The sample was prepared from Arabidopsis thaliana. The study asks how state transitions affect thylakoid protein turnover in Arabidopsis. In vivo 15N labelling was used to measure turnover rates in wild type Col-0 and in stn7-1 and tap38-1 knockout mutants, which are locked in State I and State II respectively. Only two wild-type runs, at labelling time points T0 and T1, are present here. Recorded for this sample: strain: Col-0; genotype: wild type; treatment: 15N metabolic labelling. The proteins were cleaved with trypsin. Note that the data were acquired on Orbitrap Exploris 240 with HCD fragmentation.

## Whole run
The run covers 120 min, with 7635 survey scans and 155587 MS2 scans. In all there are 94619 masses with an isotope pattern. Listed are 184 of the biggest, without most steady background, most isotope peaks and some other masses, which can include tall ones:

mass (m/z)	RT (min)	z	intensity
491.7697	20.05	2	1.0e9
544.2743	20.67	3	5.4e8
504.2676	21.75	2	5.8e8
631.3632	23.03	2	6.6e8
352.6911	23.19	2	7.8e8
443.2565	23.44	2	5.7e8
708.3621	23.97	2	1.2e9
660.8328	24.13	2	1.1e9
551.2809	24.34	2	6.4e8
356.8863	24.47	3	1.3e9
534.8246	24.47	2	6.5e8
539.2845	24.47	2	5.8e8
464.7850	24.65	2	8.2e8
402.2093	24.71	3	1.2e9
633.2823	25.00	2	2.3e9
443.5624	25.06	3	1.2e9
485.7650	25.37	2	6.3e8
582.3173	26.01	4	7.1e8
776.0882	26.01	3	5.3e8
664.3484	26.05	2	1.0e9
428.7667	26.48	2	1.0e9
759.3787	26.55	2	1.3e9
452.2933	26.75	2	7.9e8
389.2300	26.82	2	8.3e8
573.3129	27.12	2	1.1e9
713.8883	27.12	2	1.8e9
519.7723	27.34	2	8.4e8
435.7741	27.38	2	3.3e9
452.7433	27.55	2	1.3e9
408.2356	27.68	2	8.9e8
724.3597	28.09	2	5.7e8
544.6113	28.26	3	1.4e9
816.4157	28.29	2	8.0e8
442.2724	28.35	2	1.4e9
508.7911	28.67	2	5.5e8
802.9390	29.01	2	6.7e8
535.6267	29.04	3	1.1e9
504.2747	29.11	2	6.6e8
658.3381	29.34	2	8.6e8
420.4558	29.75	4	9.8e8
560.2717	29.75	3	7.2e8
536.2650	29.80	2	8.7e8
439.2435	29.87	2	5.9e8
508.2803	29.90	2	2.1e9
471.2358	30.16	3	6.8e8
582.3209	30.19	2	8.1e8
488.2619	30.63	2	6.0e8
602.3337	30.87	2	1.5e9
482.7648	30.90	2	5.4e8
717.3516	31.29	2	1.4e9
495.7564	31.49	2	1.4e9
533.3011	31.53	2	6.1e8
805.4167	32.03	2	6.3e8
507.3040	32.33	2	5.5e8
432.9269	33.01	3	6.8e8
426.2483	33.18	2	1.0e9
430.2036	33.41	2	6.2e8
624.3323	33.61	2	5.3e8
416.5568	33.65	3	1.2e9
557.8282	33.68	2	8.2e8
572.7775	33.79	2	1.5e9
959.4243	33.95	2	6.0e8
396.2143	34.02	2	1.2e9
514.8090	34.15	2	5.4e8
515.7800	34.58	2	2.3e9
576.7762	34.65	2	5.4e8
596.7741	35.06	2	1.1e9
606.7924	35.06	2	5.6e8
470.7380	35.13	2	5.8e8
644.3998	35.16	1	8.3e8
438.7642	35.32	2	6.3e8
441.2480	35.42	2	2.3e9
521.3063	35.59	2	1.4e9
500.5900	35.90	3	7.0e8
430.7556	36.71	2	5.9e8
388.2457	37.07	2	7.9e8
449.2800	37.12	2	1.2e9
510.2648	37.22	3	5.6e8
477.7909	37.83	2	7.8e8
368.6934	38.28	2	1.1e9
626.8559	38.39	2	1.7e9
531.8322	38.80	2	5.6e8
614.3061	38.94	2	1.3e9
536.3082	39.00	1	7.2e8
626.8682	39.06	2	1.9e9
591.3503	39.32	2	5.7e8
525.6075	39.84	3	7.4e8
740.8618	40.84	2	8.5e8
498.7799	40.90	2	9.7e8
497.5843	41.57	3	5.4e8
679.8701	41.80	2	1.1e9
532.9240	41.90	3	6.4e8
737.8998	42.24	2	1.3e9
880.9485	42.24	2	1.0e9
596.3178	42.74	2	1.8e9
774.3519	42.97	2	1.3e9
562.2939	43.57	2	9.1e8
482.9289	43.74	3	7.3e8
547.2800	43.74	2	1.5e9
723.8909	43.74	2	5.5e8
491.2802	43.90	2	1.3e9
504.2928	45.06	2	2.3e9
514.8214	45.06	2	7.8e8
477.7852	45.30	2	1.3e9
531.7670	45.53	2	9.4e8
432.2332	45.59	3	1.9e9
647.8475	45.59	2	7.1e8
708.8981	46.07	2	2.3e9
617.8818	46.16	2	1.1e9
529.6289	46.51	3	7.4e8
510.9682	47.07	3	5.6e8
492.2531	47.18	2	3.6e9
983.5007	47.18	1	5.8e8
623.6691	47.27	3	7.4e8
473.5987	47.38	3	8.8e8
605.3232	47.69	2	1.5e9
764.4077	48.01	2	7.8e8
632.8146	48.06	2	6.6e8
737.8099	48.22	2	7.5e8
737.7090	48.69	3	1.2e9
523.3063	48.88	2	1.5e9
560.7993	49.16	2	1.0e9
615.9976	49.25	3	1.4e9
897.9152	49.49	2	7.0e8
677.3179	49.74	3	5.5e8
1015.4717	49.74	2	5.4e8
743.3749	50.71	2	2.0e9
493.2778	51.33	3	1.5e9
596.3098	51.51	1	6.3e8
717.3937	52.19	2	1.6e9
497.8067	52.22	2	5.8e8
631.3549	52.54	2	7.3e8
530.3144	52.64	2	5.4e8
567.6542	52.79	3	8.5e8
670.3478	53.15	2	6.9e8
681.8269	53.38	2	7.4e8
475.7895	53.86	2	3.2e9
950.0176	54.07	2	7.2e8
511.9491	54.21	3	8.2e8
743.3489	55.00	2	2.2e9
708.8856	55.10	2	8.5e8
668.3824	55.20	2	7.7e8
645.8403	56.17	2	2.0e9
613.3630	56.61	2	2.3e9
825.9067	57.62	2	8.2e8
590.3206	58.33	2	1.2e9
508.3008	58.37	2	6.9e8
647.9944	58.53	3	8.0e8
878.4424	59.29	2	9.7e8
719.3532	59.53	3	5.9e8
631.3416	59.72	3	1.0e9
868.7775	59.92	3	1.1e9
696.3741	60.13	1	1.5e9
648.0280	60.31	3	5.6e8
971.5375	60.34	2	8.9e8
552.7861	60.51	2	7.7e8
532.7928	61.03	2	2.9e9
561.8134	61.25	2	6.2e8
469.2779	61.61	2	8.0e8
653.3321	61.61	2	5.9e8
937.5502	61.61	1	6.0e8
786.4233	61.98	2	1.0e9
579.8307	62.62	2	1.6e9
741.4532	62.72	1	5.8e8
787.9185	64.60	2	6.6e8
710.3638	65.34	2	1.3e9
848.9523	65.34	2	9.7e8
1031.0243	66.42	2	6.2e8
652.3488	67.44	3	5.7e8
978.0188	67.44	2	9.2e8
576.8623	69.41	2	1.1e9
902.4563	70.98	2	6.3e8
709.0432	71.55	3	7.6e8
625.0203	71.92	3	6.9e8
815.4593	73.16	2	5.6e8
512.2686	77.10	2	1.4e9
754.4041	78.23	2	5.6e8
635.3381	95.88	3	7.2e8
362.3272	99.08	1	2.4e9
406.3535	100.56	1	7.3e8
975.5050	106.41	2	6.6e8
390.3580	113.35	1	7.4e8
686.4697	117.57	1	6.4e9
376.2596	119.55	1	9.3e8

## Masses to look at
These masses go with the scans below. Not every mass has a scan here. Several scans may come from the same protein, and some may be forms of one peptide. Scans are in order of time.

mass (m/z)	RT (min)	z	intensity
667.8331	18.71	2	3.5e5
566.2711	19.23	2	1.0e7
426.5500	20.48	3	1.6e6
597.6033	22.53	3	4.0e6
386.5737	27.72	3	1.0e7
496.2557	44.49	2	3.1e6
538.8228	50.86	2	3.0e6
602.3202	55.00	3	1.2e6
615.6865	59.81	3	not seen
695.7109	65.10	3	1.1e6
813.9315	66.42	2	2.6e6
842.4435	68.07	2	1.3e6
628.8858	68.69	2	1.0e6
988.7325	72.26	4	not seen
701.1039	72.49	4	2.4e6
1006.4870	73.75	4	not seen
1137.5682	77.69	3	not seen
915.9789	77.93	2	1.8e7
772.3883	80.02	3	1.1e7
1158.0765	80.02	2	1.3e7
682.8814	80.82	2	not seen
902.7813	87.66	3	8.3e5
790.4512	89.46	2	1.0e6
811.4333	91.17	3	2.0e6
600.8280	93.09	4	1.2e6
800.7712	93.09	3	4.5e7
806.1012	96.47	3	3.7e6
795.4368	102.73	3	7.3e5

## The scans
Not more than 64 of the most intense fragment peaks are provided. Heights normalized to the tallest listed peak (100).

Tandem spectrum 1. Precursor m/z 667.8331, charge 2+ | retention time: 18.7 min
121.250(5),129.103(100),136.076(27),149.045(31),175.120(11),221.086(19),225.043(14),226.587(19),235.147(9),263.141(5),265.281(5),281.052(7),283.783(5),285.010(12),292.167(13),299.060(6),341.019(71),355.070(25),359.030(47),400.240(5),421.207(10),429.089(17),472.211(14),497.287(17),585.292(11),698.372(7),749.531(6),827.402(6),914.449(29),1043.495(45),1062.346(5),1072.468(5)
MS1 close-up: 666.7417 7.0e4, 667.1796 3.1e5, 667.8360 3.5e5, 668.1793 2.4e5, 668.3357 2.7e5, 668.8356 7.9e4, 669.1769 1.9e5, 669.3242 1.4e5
First choice: YKESELIHC[Carbamidomethyl]R 0.99
Source protein: Chlorophyll a-b binding protein 6, chloroplastic (LHCA1, Q01667)
What each peak is:
1043.495 → y8
914.449 → y7
136.076 → immonium Y
472.211 → y3
292.167 → b2
585.292 → y4
175.120 → y1
421.207 → b3
698.372 → y5

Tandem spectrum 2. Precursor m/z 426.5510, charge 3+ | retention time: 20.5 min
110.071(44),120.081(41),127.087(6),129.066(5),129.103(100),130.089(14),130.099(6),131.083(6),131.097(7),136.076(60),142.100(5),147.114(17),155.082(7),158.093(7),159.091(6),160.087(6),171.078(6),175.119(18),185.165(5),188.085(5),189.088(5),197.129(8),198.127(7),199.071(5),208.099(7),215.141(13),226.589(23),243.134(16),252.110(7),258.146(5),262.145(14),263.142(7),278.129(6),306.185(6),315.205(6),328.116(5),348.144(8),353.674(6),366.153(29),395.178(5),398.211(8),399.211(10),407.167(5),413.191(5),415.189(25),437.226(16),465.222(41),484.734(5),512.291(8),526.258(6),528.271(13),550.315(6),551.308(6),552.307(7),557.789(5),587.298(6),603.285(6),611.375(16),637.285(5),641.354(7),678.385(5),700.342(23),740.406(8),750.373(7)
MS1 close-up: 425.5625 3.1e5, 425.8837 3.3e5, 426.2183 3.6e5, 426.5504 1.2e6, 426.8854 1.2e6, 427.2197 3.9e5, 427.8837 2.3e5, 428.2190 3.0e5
Against scan 1, this peptide measures about 57.02 Da lighter. The peaks in common include that scan's y1. Shifted by that mass: scan 1's y3 to 415.189, y4 to 528.271, y5 to 641.354.
First choice: YKESELIHCR 0.99
Source protein: Chlorophyll a-b binding protein 6, chloroplastic (LHCA1, Q01667)
What each peak is:
136.076 → immonium Y
110.071 → immonium H
415.189 → y3
175.119 → y1
528.271 → y4
641.354 → y5
208.099 → y3 2+
750.373 → b6
158.093 → y1-NH3
278.129 → y2
637.285 → b5
557.789 → y9 2+
484.734 → y8-H2O 2+

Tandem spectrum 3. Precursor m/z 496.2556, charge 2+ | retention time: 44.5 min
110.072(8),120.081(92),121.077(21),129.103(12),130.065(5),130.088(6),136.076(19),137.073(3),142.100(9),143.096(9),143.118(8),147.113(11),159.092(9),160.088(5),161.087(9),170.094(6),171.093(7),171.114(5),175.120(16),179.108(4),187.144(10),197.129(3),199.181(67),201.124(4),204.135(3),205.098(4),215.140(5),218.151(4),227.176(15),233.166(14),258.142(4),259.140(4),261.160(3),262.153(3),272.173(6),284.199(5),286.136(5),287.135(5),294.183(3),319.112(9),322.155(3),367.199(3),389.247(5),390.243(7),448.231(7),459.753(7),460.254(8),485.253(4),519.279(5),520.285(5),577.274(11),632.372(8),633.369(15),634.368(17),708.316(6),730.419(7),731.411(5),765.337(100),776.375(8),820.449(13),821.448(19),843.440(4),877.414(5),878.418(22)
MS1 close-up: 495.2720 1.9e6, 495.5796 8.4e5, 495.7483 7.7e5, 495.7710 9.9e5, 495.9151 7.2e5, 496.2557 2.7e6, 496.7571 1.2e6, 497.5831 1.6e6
First choice: LLGMEWSR 0.99
Source protein: Outer envelope pore protein 24B, chloroplastic (OEP24B, Q8H0Y1)
What each peak is:
765.337 → y6
199.181 → a2
878.418 → y7
175.120 → y1
227.176 → b2
577.274 → y4
159.092 → immonium W
448.231 → y3
708.316 → y5
284.199 → b3
262.153 → y2

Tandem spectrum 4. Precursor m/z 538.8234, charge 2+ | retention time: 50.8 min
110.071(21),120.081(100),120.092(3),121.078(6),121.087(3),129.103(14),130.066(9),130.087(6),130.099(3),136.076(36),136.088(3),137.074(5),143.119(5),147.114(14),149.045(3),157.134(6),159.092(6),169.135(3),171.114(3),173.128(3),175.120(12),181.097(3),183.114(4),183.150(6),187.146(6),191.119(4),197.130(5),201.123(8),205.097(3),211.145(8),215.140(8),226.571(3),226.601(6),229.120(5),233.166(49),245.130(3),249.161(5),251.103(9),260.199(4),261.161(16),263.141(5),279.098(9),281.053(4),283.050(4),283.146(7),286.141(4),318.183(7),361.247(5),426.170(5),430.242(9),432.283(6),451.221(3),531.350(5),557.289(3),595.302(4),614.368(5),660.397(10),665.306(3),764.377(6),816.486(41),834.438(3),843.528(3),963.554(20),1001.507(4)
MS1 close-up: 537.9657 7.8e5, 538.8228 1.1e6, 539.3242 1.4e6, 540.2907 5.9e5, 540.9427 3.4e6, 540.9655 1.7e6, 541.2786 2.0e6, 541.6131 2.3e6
First choice: IFGVEVATLK 0.99
Source protein: ADP,ATP carrier protein 1, chloroplastic (AATP1, Q39002)
What each peak is:
120.081 → immonium F
233.166 → a2
816.486 → y8
963.554 → y9
261.161 → b2
129.103 → y1-H2O
147.114 → y1
660.397 → y6
215.140 → internal TL
201.123 → internal VE-CO
318.183 → b3
432.283 → y4
187.146 → internal TL-CO
130.087 → y1-NH3
143.119 → internal VA-CO
531.350 → y5
229.120 → internal VE
361.247 → y3
197.130 → internal TL-H2O
260.199 → y2
286.141 → internal GVE
171.114 → internal VA
205.097 → internal FG

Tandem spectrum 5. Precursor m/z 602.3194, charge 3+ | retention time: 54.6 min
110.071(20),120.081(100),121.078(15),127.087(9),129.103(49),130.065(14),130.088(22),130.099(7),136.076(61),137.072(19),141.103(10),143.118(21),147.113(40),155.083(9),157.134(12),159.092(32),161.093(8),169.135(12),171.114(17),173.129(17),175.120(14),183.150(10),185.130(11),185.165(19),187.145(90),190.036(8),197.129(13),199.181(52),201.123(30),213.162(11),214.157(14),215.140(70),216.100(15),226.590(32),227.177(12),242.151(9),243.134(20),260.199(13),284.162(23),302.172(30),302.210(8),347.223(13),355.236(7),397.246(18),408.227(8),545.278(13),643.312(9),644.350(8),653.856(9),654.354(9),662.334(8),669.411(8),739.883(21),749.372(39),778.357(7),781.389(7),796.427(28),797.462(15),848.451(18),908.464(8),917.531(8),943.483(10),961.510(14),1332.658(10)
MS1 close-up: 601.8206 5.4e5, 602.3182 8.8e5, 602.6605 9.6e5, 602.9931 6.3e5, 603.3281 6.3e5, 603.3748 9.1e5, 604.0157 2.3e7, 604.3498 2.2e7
First choice: LIQLWNETYVHFNK 0.99
Source protein: Alpha-glucan phosphorylase 2, cytosolic (PHS2, Q9SD76)
What each peak is:
120.081 → immonium F
136.076 → immonium Y
199.181 → a2
129.103 → y1-H2O
147.113 → y1
159.092 → immonium W
130.088 → y1-NH3
110.071 → immonium H
545.278 → y4
227.177 → b2
908.464 → y7
408.227 → y3
644.350 → y5
355.236 → b3
781.389 → y12-NH3 2+

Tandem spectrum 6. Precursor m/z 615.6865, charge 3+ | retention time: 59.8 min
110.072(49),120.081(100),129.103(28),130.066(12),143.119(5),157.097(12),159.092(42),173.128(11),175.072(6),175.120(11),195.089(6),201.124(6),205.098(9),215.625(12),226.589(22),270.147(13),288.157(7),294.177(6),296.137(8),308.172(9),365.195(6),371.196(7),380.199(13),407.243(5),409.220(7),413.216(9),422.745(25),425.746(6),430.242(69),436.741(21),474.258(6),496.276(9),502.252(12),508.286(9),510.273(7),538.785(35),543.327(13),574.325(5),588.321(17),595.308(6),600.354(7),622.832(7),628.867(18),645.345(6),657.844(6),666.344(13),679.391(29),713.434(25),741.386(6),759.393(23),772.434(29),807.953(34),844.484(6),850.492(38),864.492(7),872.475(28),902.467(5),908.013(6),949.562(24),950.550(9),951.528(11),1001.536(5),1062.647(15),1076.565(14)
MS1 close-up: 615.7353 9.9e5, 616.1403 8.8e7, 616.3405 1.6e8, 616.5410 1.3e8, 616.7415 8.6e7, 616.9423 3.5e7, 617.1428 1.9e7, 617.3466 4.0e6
First choice: SLLSVSVRGRLAVGEGDK via the M+2 peak 0.40; something else 0.60
Source protein: Auxin transport protein BIG (BIG, Q9SRU2), if the peptide is right
What each peak is:
129.103 → y1-H2O
628.867 → y12 2+
173.128 → a2
201.124 → b2
1001.536 → y10

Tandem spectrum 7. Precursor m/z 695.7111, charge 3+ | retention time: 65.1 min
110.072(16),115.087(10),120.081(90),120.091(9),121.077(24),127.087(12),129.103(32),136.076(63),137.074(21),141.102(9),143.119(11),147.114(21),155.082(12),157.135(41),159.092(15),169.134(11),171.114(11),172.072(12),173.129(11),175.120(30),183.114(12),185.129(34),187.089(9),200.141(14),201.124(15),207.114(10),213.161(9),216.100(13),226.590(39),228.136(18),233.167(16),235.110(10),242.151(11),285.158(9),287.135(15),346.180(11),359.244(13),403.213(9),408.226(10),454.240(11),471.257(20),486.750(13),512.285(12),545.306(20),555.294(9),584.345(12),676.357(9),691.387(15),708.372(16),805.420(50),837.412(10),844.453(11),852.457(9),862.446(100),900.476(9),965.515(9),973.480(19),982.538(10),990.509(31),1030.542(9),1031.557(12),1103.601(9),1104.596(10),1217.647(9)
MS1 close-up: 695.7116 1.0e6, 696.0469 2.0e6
First choice: ALTNAIGNLNLQGPYADALR 0.99
Source protein: Alpha-glucan phosphorylase 2, cytosolic (PHS2, Q9SD76)
What each peak is:
862.446 → y8
136.076 → immonium Y
805.420 → y7
157.135 → a2
185.129 → b2
990.509 → y9
175.120 → y1
471.257 → b5
545.306 → y5
973.480 → y9-NH3
228.136 → internal NL
708.372 → y6
287.135 → internal TNA
200.141 → internal NL-CO
486.750 → y9-H2O 2+
216.100 → internal TN
359.244 → y3
155.082 → internal GP
172.072 → internal GN
584.345 → b6
127.087 → internal GP-CO
171.114 → internal IG
143.119 → internal IG-CO
454.240 → b5-NH3
242.151 → internal LQ
346.180 → y6-NH3 2+
1104.596 → y10 isotope
235.110 → internal YA
207.114 → internal YA-CO
982.538 → b10
1217.647 → y11
1103.601 → y10
965.515 → b10-NH3
900.476 → y17 2+
285.158 → internal IGN
403.213 → y7 2+

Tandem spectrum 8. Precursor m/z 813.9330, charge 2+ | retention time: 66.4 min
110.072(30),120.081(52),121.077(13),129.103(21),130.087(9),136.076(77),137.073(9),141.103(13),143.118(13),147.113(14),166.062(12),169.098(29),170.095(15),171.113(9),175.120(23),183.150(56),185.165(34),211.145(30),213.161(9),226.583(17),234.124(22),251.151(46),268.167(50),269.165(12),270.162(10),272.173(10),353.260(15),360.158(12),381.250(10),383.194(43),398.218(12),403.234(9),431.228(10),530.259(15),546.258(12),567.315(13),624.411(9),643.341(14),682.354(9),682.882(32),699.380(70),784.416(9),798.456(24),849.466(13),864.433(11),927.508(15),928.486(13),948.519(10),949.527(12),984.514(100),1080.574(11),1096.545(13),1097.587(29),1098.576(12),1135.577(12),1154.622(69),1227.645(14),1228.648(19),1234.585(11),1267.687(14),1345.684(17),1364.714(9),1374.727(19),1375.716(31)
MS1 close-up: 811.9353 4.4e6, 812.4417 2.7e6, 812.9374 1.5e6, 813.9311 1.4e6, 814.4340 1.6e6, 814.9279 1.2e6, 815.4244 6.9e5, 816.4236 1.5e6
First choice: FDPLGLGEVPANLER 0.99
Source protein: Chlorophyll a-b binding protein 6, chloroplastic (LHCA1, Q01667)
What each peak is:
984.514 → y9
699.380 → y6
1154.622 → y11
120.081 → immonium F
268.167 → internal PLG
383.194 → internal DPLG
682.882 → y13 2+
1097.587 → y10
798.456 → y7
175.120 → y1
927.508 → y8
530.259 → b5
1267.687 → y12
643.341 → b6
567.315 → internal PLGLGE
928.486 → b9
360.158 → b3
1080.574 → y10-NH3
381.250 → internal PLGL
682.354 → b7-H2O

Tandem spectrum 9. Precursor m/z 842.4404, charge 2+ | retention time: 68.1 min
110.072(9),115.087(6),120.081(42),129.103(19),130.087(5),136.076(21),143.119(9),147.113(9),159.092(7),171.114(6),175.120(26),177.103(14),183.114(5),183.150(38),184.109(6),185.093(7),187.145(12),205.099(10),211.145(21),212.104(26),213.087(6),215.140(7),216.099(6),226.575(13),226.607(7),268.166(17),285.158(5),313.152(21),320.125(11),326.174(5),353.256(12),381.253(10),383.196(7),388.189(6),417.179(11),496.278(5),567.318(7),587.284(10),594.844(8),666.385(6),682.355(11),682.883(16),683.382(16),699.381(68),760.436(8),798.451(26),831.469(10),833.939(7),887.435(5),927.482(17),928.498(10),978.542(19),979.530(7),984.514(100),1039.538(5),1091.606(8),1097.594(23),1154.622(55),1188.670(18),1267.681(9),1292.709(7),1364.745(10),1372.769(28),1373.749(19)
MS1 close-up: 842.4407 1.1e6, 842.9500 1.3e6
Compared with scan 8, the neutral mass is about 57.01 Da heavier. The peaks in common include scan 8's y1, y6, y7, y9, y10, y11 and y13 2+. Moved by the same mass: scan 8's b3 to 417.179 (b4 here), b5 to 587.284 (b6 here).
First choice: GFDPLGLGEVPANLER 0.99
Source protein: Chlorophyll a-b binding protein 6, chloroplastic (LHCA1, Q01667)
What each peak is:
984.514 → y9
699.381 → y6
1154.622 → y11
120.081 → immonium F
183.150 → internal PL-CO
798.451 → y7
175.120 → y1
1097.594 → y10
211.145 → internal PL
268.166 → internal PLG
683.382 → y13 2+ isotope
682.883 → y13 2+
177.103 → a2
320.125 → b3
682.355 → b7-H2O
417.179 → b4
587.284 → b6
205.099 → b2
381.253 → internal PLGL
143.119 → internal LG-CO
383.196 → internal DPLG
185.093 → internal DP-CO
567.318 → internal PLGLGE
171.114 → internal LG
213.087 → internal DP
326.174 → internal DPL

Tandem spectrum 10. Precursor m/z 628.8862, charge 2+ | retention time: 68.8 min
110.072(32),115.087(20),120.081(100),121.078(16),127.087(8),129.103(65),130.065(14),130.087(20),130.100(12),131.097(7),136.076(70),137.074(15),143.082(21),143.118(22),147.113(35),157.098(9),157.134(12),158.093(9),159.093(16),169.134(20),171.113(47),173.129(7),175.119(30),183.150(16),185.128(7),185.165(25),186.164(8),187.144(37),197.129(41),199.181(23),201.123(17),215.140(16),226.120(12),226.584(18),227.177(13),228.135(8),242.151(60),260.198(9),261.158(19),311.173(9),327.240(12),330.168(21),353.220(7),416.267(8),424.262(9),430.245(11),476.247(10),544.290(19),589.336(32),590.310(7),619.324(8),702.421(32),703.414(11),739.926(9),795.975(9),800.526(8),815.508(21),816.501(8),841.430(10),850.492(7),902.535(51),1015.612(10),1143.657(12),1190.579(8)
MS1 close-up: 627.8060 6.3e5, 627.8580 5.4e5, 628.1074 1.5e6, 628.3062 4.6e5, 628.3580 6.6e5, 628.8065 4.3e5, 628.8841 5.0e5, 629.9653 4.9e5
First choice: LGALSLLLETAR 0.99
Source protein: Auxin transport protein BIG (BIG, Q9SRU2)
What each peak is:
242.151 → b3
902.535 → y8
171.113 → b2
589.336 → y5
702.421 → y6
175.119 → y1
143.118 → a2
815.508 → y7
1143.657 → y11
476.247 → y4
1015.612 → y9
424.262 → b5-H2O
158.093 → y1-NH3

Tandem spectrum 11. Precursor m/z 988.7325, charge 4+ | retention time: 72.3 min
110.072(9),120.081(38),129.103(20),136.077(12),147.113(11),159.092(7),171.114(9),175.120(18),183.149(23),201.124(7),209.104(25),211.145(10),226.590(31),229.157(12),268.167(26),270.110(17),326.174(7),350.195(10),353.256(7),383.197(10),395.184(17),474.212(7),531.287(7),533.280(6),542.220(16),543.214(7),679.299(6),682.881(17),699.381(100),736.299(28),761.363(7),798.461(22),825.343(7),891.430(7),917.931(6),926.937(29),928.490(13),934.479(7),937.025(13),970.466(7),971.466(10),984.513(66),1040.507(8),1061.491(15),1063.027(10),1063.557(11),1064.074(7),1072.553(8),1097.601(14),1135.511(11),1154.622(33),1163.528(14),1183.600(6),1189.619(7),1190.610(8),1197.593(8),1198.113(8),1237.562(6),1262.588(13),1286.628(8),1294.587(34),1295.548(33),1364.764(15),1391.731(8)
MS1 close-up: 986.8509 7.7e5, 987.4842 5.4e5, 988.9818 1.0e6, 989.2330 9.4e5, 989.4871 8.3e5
Relative to scan 9, this peptide measures about 2268.03 Da heavier. Shared peaks include scan 9's y1, y6, y7, y9, y10, y11 and y13 2+.
First choice: AHWM[Oxidation]PGEPRPAYLDGSAPGDFGFDPLGLGEVPANLER 0.85; something else 0.15
Source protein: Chlorophyll a-b binding protein 6, chloroplastic (LHCA1, Q01667)
What each peak is:
699.381 → y6
984.513 → y9
120.081 → immonium F
1294.587 → b24 2+
1154.622 → y11
926.937 → b17 2+
268.167 → internal PLG
209.104 → b2
183.149 → internal PL-CO
798.461 → y7
175.120 → y1
682.881 → y13 2+
395.184 → b3
270.110 → internal PGD
542.220 → b4
1061.491 → b20 2+
1364.764 → y13
1163.528 → b22 2+
1097.601 → y10
136.077 → immonium Y
350.195 → y6 2+
211.145 → internal PL
383.197 → internal DPLG
171.114 → internal LG
110.072 → immonium H
531.287 → y4
159.092 → immonium W
326.174 → internal DPL
825.343 → b7
917.931 → b17-H2O 2+

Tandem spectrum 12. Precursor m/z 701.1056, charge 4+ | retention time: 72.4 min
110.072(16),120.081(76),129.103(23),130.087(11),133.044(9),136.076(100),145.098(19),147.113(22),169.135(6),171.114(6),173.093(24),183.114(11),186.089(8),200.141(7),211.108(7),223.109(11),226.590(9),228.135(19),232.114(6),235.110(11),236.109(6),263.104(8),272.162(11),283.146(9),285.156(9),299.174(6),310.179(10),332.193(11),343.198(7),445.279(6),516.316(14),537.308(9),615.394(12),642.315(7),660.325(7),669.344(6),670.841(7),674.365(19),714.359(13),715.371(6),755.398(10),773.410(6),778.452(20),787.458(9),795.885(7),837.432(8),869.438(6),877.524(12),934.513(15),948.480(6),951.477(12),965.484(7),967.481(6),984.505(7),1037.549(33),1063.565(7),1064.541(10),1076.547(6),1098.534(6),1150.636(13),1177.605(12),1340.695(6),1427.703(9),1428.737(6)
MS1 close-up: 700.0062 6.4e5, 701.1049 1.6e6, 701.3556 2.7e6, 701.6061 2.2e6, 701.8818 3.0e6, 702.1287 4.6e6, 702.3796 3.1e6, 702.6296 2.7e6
First choice: INAVIHEMGVFYSYNEFIHNLYK 0.99
Source protein: Large ribosomal subunit protein bL20c (rpl20, P56794)
What each peak is:
136.076 → immonium Y
120.081 → immonium F
129.103 → y1-H2O
147.113 → y1
228.135 → b2
674.365 → y5
110.072 → immonium H
934.513 → y7
714.359 → y11 2+
1177.605 → y9
130.087 → y1-NH3
310.179 → y2
1064.541 → b10
537.308 → y4
285.156 → internal NAV
787.458 → y6
1427.703 → y11
186.089 → internal NA
795.885 → y12 2+
211.108 → b2-NH3
1063.565 → y8
670.841 → y10 2+
965.484 → b9
200.141 → a2
869.438 → y13 2+
948.480 → b9-NH3
299.174 → b3
171.114 → internal AV
1340.695 → y10

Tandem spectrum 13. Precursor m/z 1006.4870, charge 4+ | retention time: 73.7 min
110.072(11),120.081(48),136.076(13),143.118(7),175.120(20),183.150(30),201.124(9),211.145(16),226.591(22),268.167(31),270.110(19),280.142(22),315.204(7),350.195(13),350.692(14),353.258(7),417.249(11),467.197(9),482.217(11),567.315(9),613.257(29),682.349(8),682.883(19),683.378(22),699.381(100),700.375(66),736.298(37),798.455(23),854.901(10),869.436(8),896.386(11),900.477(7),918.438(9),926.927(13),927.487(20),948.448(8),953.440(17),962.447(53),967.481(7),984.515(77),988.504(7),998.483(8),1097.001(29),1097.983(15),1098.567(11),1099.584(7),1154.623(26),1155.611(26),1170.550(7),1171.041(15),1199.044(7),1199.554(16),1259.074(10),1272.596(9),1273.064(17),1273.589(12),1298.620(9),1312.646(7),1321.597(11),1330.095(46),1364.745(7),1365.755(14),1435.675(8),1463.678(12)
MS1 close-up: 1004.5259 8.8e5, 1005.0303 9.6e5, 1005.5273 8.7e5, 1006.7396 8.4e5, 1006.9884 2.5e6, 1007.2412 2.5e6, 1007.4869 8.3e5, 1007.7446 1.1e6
Compared with scan 11, the neutral mass is about 71.02 Da heavier. Shared peaks include scan 11's y1, y6, y6 2+, y7, y9, y11 and y13 2+. Shifted by that mass, divided by the ion's charge: scan 11's b17 2+ to 962.447 (b18 2+ here), b20 2+ to 1097.001 (b21 2+ here), b22 2+ to 1199.044 (b23 2+ here), b24 2+ to 1330.095 (b25 2+ here).
First choice: AAHW[Oxidation]MPGEPRPAYLDGSAPGDFGFDPLGLGEVPANLER 0.85; AAHWM[Oxidation]PGEPRPAYLDGSAPGDFGFDPLGLGEVPANLER 0.10
The fragments leave the site open.
Source protein: Chlorophyll a-b binding protein 6, chloroplastic (LHCA1, Q01667)
What each peak is for the first candidate:
699.381 → y6
984.515 → y9
962.447 → b18 2+
120.081 → immonium F
1330.095 → b25 2+
268.167 → internal PLG
183.150 → internal PL-CO
613.257 → b5
1097.001 → b21 2+
1154.623 → y11
798.455 → y7
280.142 → b3
175.120 → y1
927.487 → y8
682.883 → y13 2+
270.110 → internal PGD
953.440 → b18-H2O 2+
211.145 → internal PL
1199.554 → b23 2+ isotope
926.927 → b17 2+
136.076 → immonium Y
350.195 → y6 2+
1463.678 → b28 2+
110.072 → immonium H
482.217 → b4
896.386 → b8
417.249 → y3
854.901 → b15 2+
567.315 → internal PLGLGE
467.197 → internal DFGF
682.349 → y6-NH3
1199.044 → b23 2+
967.481 → y9-NH3

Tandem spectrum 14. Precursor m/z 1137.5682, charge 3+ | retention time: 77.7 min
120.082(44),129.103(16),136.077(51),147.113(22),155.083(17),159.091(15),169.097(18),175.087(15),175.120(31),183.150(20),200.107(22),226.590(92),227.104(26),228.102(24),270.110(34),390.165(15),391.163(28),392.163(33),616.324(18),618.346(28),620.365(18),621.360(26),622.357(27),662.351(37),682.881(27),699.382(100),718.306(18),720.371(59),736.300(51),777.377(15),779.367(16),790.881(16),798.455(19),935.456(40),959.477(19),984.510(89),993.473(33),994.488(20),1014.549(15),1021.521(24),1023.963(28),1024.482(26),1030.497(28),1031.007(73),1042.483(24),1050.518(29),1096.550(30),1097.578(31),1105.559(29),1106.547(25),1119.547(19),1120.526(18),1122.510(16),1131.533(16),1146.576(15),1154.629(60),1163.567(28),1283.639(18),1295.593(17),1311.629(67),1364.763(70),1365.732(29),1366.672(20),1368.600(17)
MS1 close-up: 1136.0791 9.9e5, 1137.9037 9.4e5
Relative to scan 9, this peptide measures about 1726.82 Da heavier. Shared peaks include that scan's y1, y6, y7, y9, y10, y11 and y13 2+.
First choice: PGEPRPAYLDGSAPGDFGFDPLGLGEVPANLER 0.90
Source protein: Chlorophyll a-b binding protein 6, chloroplastic (LHCA1, Q01667)
What each peak is:
699.382 → y6
984.510 → y9
1364.763 → y13
1311.629 → b13
1154.629 → y11
136.077 → immonium Y
120.082 → immonium F
270.110 → internal PGD
993.473 → y19-NH3 2+
175.120 → y1
1097.578 → y10
1096.550 → b10
1050.518 → y20 2+
1023.963 → b20 2+
682.881 → y13 2+
798.455 → y7
616.324 → b6-H2O
1283.639 → a13
1120.526 → b22-NH3 2+
155.083 → b2
790.881 → b16 2+

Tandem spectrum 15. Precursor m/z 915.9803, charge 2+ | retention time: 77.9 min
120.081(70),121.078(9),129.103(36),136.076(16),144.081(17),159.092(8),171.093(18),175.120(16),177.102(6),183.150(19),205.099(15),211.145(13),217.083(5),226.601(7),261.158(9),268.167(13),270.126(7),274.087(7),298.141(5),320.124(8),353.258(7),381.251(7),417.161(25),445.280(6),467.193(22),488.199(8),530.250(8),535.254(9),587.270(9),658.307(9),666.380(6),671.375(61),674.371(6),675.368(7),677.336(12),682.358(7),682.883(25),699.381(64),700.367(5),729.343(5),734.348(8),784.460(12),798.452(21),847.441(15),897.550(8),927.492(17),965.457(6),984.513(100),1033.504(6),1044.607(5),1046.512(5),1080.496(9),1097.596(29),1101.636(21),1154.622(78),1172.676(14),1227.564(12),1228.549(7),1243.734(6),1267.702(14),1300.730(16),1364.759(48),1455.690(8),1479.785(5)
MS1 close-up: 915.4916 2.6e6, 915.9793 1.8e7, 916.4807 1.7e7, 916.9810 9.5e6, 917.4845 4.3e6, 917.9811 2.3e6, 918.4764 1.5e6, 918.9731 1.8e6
Relative to scan 9, this peptide measures about 147.08 Da heavier. Shared peaks include scan 9's y1, y6, y7, y9, y10, y11 and y13 2+. Shifted by that mass: that scan's b3 to 467.193 (b4 here), b6 to 734.348 (b7 here).
First choice: FGFDPLGLGEVPANLER 0.99
Source protein: Chlorophyll a-b binding protein 6, chloroplastic (LHCA1, Q01667)
What each peak is:
984.513 → y9
1154.622 → y11
120.081 → immonium F
699.381 → y6
1364.759 → y13
1097.596 → y10
682.883 → y13 2+
467.193 → b4
798.452 → y7
183.150 → internal PL-CO
927.492 → y8
175.120 → y1
847.441 → b8
205.099 → b2
1267.702 → y12
211.145 → internal PL
268.167 → internal PLG
677.336 → b6
734.348 → b7
320.124 → internal GFD
381.251 → internal PLGL
682.358 → y6-NH3
674.371 → y13-NH3 2+
1033.504 → b10
177.102 → a2
1479.785 → y14

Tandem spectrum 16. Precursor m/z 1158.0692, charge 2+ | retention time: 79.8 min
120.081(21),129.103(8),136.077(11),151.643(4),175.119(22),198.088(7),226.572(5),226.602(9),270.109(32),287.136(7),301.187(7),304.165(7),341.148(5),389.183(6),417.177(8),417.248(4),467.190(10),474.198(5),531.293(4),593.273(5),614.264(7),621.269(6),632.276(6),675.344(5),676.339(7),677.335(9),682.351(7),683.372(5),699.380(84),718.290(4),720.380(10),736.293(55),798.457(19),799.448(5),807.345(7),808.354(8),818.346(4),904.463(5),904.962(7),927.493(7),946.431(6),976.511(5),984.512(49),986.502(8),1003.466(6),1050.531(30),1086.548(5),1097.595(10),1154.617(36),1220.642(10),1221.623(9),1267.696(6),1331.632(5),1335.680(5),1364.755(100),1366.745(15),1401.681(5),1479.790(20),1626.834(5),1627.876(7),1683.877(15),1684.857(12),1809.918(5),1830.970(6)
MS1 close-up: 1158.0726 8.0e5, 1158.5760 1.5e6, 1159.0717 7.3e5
Relative to scan 15, the neutral mass is about 484.18 Da heavier. Recurring here: scan 15's y7, y8, y9, y10, y11, y12, y13 and y14. Moved by the same mass: that scan's b8 to 1331.632 (b14 here).
First choice: GSAPGDFGFDPLGLGEVPANLER 0.99
Source protein: Chlorophyll a-b binding protein 6, chloroplastic (LHCA1, Q01667)
What each peak is:
1364.755 → y13
699.380 → y6
984.512 → y9
1154.617 → y11
270.109 → internal PGD
1050.531 → y20 2+
175.119 → y1
120.081 → immonium F
1479.790 → y14
798.457 → y7
1683.877 → y16
1097.595 → y10
467.190 → b6-H2O
417.177 → internal PGDF
927.493 → y8
682.351 → y6-NH3
304.165 → y2
614.264 → b7-H2O
198.088 → b3-H2O
287.136 → y2-NH3
1267.696 → y12
1830.970 → y17
621.269 → internal PGDFGF
632.276 → b7
474.198 → internal PGDFG
1626.834 → y15
1331.632 → b14
341.148 → internal APGD
818.346 → b9-H2O
417.248 → y3
531.293 → y4

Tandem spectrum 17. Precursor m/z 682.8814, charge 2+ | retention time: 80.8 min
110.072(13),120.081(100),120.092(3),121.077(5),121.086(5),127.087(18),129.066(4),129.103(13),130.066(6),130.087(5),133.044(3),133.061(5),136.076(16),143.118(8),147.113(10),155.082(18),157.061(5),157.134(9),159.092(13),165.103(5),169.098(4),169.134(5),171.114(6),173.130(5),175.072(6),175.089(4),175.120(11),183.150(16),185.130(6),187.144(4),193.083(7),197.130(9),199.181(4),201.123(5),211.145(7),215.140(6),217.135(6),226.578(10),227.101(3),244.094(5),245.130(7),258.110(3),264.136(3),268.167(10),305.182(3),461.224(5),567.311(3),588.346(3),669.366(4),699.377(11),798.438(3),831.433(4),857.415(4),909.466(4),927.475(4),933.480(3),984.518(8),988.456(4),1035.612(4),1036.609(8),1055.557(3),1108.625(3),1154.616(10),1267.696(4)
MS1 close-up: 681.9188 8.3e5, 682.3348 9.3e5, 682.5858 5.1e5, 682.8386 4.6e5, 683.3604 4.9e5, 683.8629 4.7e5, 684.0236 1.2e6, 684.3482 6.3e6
Compared with scan 8, this peptide measures about 262.10 Da lighter. The peaks in common include that scan's y1, y6, y7, y9, y11 and y12.
First choice: PLGLGEVPANLER 0.99
Source protein: Chlorophyll a-b binding protein 6, chloroplastic (LHCA1, Q01667)
What each peak is:
183.150 → a2
699.377 → y6
175.120 → y1
1154.616 → y11
268.167 → b3
984.518 → y9
211.145 → b2
1267.696 → y12
909.466 → y8-H2O
927.475 → y8
567.311 → b6
798.438 → y7

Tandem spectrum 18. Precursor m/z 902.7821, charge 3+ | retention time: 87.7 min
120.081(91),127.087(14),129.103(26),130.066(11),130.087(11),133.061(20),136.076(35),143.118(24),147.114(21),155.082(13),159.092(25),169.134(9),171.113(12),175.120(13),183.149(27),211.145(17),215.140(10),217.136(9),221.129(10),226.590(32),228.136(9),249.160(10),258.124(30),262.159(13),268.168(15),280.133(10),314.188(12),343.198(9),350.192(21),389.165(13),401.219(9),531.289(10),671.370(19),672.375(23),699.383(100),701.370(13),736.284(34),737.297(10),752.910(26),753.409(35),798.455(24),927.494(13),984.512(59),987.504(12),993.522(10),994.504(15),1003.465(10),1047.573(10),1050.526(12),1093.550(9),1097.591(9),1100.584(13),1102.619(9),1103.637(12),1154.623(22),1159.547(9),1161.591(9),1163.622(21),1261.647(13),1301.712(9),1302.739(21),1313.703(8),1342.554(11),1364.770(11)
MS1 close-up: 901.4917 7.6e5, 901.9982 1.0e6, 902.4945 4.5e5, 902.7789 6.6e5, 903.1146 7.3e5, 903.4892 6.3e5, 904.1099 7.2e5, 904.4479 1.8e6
Compared with scan 16, the neutral mass is about 391.20 Da heavier. The peaks in common include that scan's y6, y7, y8, y9, y10, y11, y13 and y20 2+.
First choice: YLDGSAPGDFGFDPLGLGEVPANLER 0.90
Source protein: Chlorophyll a-b binding protein 6, chloroplastic (LHCA1, Q01667)
What each peak is:
699.383 → y6
120.081 → immonium F
984.512 → y9
136.076 → immonium Y
798.455 → y7
1154.623 → y11
350.192 → y6 2+
268.168 → internal PLG
175.120 → y1
927.494 → y8
1050.526 → y20 2+
1342.554 → b13
1364.770 → y13
531.289 → y4
249.160 → a2
228.136 → internal GLG
1097.591 → y10

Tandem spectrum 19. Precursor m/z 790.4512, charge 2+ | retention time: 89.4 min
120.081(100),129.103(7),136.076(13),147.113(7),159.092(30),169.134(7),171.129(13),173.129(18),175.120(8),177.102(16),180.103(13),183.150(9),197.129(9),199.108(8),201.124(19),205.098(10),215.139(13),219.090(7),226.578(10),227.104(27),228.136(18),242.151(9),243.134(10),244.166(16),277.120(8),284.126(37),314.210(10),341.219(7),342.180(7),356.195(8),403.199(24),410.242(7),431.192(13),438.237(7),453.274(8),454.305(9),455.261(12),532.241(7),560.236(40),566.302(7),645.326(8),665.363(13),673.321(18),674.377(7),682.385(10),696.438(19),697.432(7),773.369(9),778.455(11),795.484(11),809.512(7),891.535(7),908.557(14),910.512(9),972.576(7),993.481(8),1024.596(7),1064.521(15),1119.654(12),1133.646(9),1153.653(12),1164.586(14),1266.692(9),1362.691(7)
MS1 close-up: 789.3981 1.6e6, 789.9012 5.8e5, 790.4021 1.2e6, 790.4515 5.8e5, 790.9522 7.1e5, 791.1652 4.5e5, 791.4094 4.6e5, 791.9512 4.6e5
First choice: SLLM[Oxidation]FYLPLLEPK 0.99
Source protein: Isopentenyl-diphosphate delta-isomerase (MDF20.5, Q9FM77)
What each peak is:
120.081 → immonium F
696.438 → y6
201.124 → b2
173.129 → a2
244.166 → y2
136.076 → immonium Y
1119.654 → y9
314.210 → b3
1266.692 → y10
453.274 → internal PLLE
809.512 → y7
129.103 → y1-H2O
972.576 → y8
147.113 → y1

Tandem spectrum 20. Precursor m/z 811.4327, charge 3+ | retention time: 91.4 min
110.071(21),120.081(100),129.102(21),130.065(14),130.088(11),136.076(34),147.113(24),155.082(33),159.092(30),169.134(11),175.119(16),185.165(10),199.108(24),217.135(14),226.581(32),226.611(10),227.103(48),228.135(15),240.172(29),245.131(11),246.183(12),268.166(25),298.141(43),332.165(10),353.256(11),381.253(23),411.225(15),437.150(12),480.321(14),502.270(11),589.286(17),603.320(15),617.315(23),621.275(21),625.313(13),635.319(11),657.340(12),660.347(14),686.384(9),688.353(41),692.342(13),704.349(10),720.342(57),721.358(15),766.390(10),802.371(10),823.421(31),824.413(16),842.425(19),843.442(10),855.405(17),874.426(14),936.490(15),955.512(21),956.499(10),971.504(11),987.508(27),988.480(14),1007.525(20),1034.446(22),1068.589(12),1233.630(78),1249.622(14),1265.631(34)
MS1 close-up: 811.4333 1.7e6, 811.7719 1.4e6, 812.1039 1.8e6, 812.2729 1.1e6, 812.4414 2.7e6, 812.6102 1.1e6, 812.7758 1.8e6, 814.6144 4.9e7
First choice: W[Dioxidation]AM[Oxidation]LAVPGILVPEALGYGNWVK 0.80; something else 0.20
Source protein: Chlorophyll a-b binding protein 6, chloroplastic (LHCA1, Q01667), if the peptide is right
What each peak is:
1233.630 → y11
720.342 → b6
298.141 → internal PEA
136.076 → immonium Y
823.421 → y7
159.092 → immonium W
987.508 → b9
268.166 → internal AVP
147.113 → y1
617.315 → y11 2+
381.253 → internal LAVP
621.275 → b5
129.102 → y1-H2O
1007.525 → y9
603.320 → y5
936.490 → y8
411.225 → internal PEAL
480.321 → internal PGILV
874.426 → b8
692.342 → a6
437.150 → b3
246.183 → y2
130.088 → y1-NH3
332.165 → internal AM[Oxidation]L
766.390 → y6

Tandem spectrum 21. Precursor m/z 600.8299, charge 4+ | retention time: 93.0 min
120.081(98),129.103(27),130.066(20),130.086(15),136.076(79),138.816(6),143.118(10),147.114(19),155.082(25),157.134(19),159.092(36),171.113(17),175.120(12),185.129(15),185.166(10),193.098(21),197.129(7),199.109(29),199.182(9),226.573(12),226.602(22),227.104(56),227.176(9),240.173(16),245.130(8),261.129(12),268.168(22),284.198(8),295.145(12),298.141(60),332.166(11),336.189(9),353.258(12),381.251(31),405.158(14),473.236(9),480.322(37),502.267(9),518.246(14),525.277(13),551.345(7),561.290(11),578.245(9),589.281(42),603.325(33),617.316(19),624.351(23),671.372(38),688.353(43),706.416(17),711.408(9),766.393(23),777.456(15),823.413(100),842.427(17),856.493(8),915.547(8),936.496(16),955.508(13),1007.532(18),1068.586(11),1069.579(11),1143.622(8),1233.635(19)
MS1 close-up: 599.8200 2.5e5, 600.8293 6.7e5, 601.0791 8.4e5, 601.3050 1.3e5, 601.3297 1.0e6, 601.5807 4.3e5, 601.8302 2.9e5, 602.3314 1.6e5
First choice: WAM[Oxidation]LAVPGILVPEALGYGNWVK 0.99
Source protein: Chlorophyll a-b binding protein 6, chloroplastic (LHCA1, Q01667)
What each peak is:
823.413 → y7
136.076 → immonium Y
298.141 → internal PEA
688.353 → b6
589.281 → b5
480.322 → internal PGILV
159.092 → immonium W
603.325 → y5
381.251 → internal LAVP
129.103 → y1-H2O
624.351 → b6-CH4SO
766.393 → y6
268.168 → internal AVP
1233.635 → y11
147.114 → y1
617.316 → y11 2+
1007.532 → y9
842.427 → b8
936.496 → y8
130.086 → y1-NH3
518.246 → b4
405.158 → b3
955.508 → b9
561.290 → a5
1068.586 → b10
332.166 → internal AM[Oxidation]L
284.198 → internal LAV

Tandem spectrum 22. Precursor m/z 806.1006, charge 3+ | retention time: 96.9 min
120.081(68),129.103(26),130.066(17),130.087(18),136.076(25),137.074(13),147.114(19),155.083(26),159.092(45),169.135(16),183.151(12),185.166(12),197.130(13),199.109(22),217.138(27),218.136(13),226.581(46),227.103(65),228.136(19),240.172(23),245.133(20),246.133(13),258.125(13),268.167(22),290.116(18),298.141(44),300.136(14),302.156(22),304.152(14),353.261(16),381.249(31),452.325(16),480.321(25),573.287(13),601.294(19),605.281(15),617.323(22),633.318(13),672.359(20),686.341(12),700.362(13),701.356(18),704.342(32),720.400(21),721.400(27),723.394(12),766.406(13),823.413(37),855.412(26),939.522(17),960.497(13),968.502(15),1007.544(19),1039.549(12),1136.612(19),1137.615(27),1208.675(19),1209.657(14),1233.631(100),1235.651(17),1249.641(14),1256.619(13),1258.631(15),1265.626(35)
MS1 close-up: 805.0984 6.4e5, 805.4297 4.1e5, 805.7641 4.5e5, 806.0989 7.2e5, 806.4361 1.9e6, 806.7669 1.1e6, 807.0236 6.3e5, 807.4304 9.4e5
First choice: none found

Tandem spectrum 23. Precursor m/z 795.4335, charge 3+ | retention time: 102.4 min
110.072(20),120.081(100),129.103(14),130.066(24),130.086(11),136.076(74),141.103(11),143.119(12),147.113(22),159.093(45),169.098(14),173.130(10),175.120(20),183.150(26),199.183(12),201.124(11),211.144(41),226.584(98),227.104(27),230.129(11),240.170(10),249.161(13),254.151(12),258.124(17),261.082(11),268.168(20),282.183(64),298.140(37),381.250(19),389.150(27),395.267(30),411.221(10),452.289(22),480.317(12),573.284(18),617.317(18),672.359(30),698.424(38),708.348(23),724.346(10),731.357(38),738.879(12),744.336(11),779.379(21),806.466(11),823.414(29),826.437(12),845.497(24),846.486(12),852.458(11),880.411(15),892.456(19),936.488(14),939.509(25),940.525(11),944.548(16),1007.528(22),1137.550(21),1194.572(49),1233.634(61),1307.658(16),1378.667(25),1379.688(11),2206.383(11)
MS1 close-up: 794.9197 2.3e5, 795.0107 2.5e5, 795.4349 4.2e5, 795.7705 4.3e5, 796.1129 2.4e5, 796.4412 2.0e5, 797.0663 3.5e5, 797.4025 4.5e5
Against scan 21, the neutral mass is about 16.01 Da lighter. Recurring here: scan 21's y1, y7, y8, y9, y11 and y11 2+. Shifted by that mass: scan 21's b9 to 939.509.
First choice: WAMLAVPGILVPEALGYGNWVK 0.90
Source protein: Chlorophyll a-b binding protein 6, chloroplastic (LHCA1, Q01667)
What each peak is:
136.076 → immonium Y
1233.634 → y11
159.093 → immonium W
298.140 → internal PEA
672.359 → b6
823.414 → y7
939.509 → b9
147.113 → y1
1007.528 → y9
268.168 → internal AVP
381.250 → internal LAVP
617.317 → y11 2+
573.284 → b5
258.124 → b2
936.488 → y8
129.103 → y1-H2O
254.151 → internal VPG
480.317 → internal PGILV
826.437 → b8
230.129 → a2
130.086 → y1-NH3
411.221 → internal PEAL

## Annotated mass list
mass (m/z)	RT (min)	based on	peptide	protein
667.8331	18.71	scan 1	YKESELIHC[Carbamidomethyl]R	LHCA1
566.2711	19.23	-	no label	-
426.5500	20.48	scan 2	YKESELIHCR	LHCA1
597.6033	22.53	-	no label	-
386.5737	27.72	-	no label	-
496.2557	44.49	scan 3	LLGMEWSR	OEP24B
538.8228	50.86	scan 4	IFGVEVATLK	AATP1
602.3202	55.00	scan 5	LIQLWNETYVHFNK	PHS2
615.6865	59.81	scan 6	SLLSVSVRGRLAVGEGDK via the M+2 peak (only a guess)	BIG, if the peptide is right
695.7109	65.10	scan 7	ALTNAIGNLNLQGPYADALR	PHS2
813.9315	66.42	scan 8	FDPLGLGEVPANLER	LHCA1
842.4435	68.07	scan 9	GFDPLGLGEVPANLER	LHCA1
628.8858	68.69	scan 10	LGALSLLLETAR	BIG
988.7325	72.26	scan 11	AHWM[Oxidation]PGEPRPAYLDGSAPGDFGFDPLGLGEVPANLER	LHCA1
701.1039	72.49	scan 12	INAVIHEMGVFYSYNEFIHNLYK	rpl20
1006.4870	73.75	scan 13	AAHW[Oxidation]MPGEPRPAYLDGSAPGDFGFDPLGLGEVPANLER (site uncertain)	LHCA1
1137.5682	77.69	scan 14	PGEPRPAYLDGSAPGDFGFDPLGLGEVPANLER	LHCA1
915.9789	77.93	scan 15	FGFDPLGLGEVPANLER	LHCA1
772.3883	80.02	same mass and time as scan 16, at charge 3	GSAPGDFGFDPLGLGEVPANLER	LHCA1
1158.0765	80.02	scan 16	GSAPGDFGFDPLGLGEVPANLER	LHCA1
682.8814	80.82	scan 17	PLGLGEVPANLER	LHCA1
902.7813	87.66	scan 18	YLDGSAPGDFGFDPLGLGEVPANLER	LHCA1
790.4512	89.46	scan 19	SLLM[Oxidation]FYLPLLEPK	MDF20.5
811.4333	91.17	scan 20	W[Dioxidation]AM[Oxidation]LAVPGILVPEALGYGNWVK (uncertain)	LHCA1, if the peptide is right
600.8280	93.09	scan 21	WAM[Oxidation]LAVPGILVPEALGYGNWVK	LHCA1
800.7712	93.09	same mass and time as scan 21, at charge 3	WAM[Oxidation]LAVPGILVPEALGYGNWVK	LHCA1
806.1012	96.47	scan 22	no label	-
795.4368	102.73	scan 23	WAMLAVPGILVPEALGYGNWVK	LHCA1

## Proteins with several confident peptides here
- Scans 1, 2, 8, 9, 11, 13, 14, 15, 16, 17, 18, 21 and 23: 11 peptides of Chlorophyll a-b binding protein 6, chloroplastic (LHCA1, Q01667). These scans cover residues 45-114 of its 241 residues. Scan 20 may belong here too.
- Scans 5 and 7: 2 peptides of Alpha-glucan phosphorylase 2, cytosolic (PHS2, Q9SD76). These scans cover residues 66-79 and 97-116 of its 841 residues.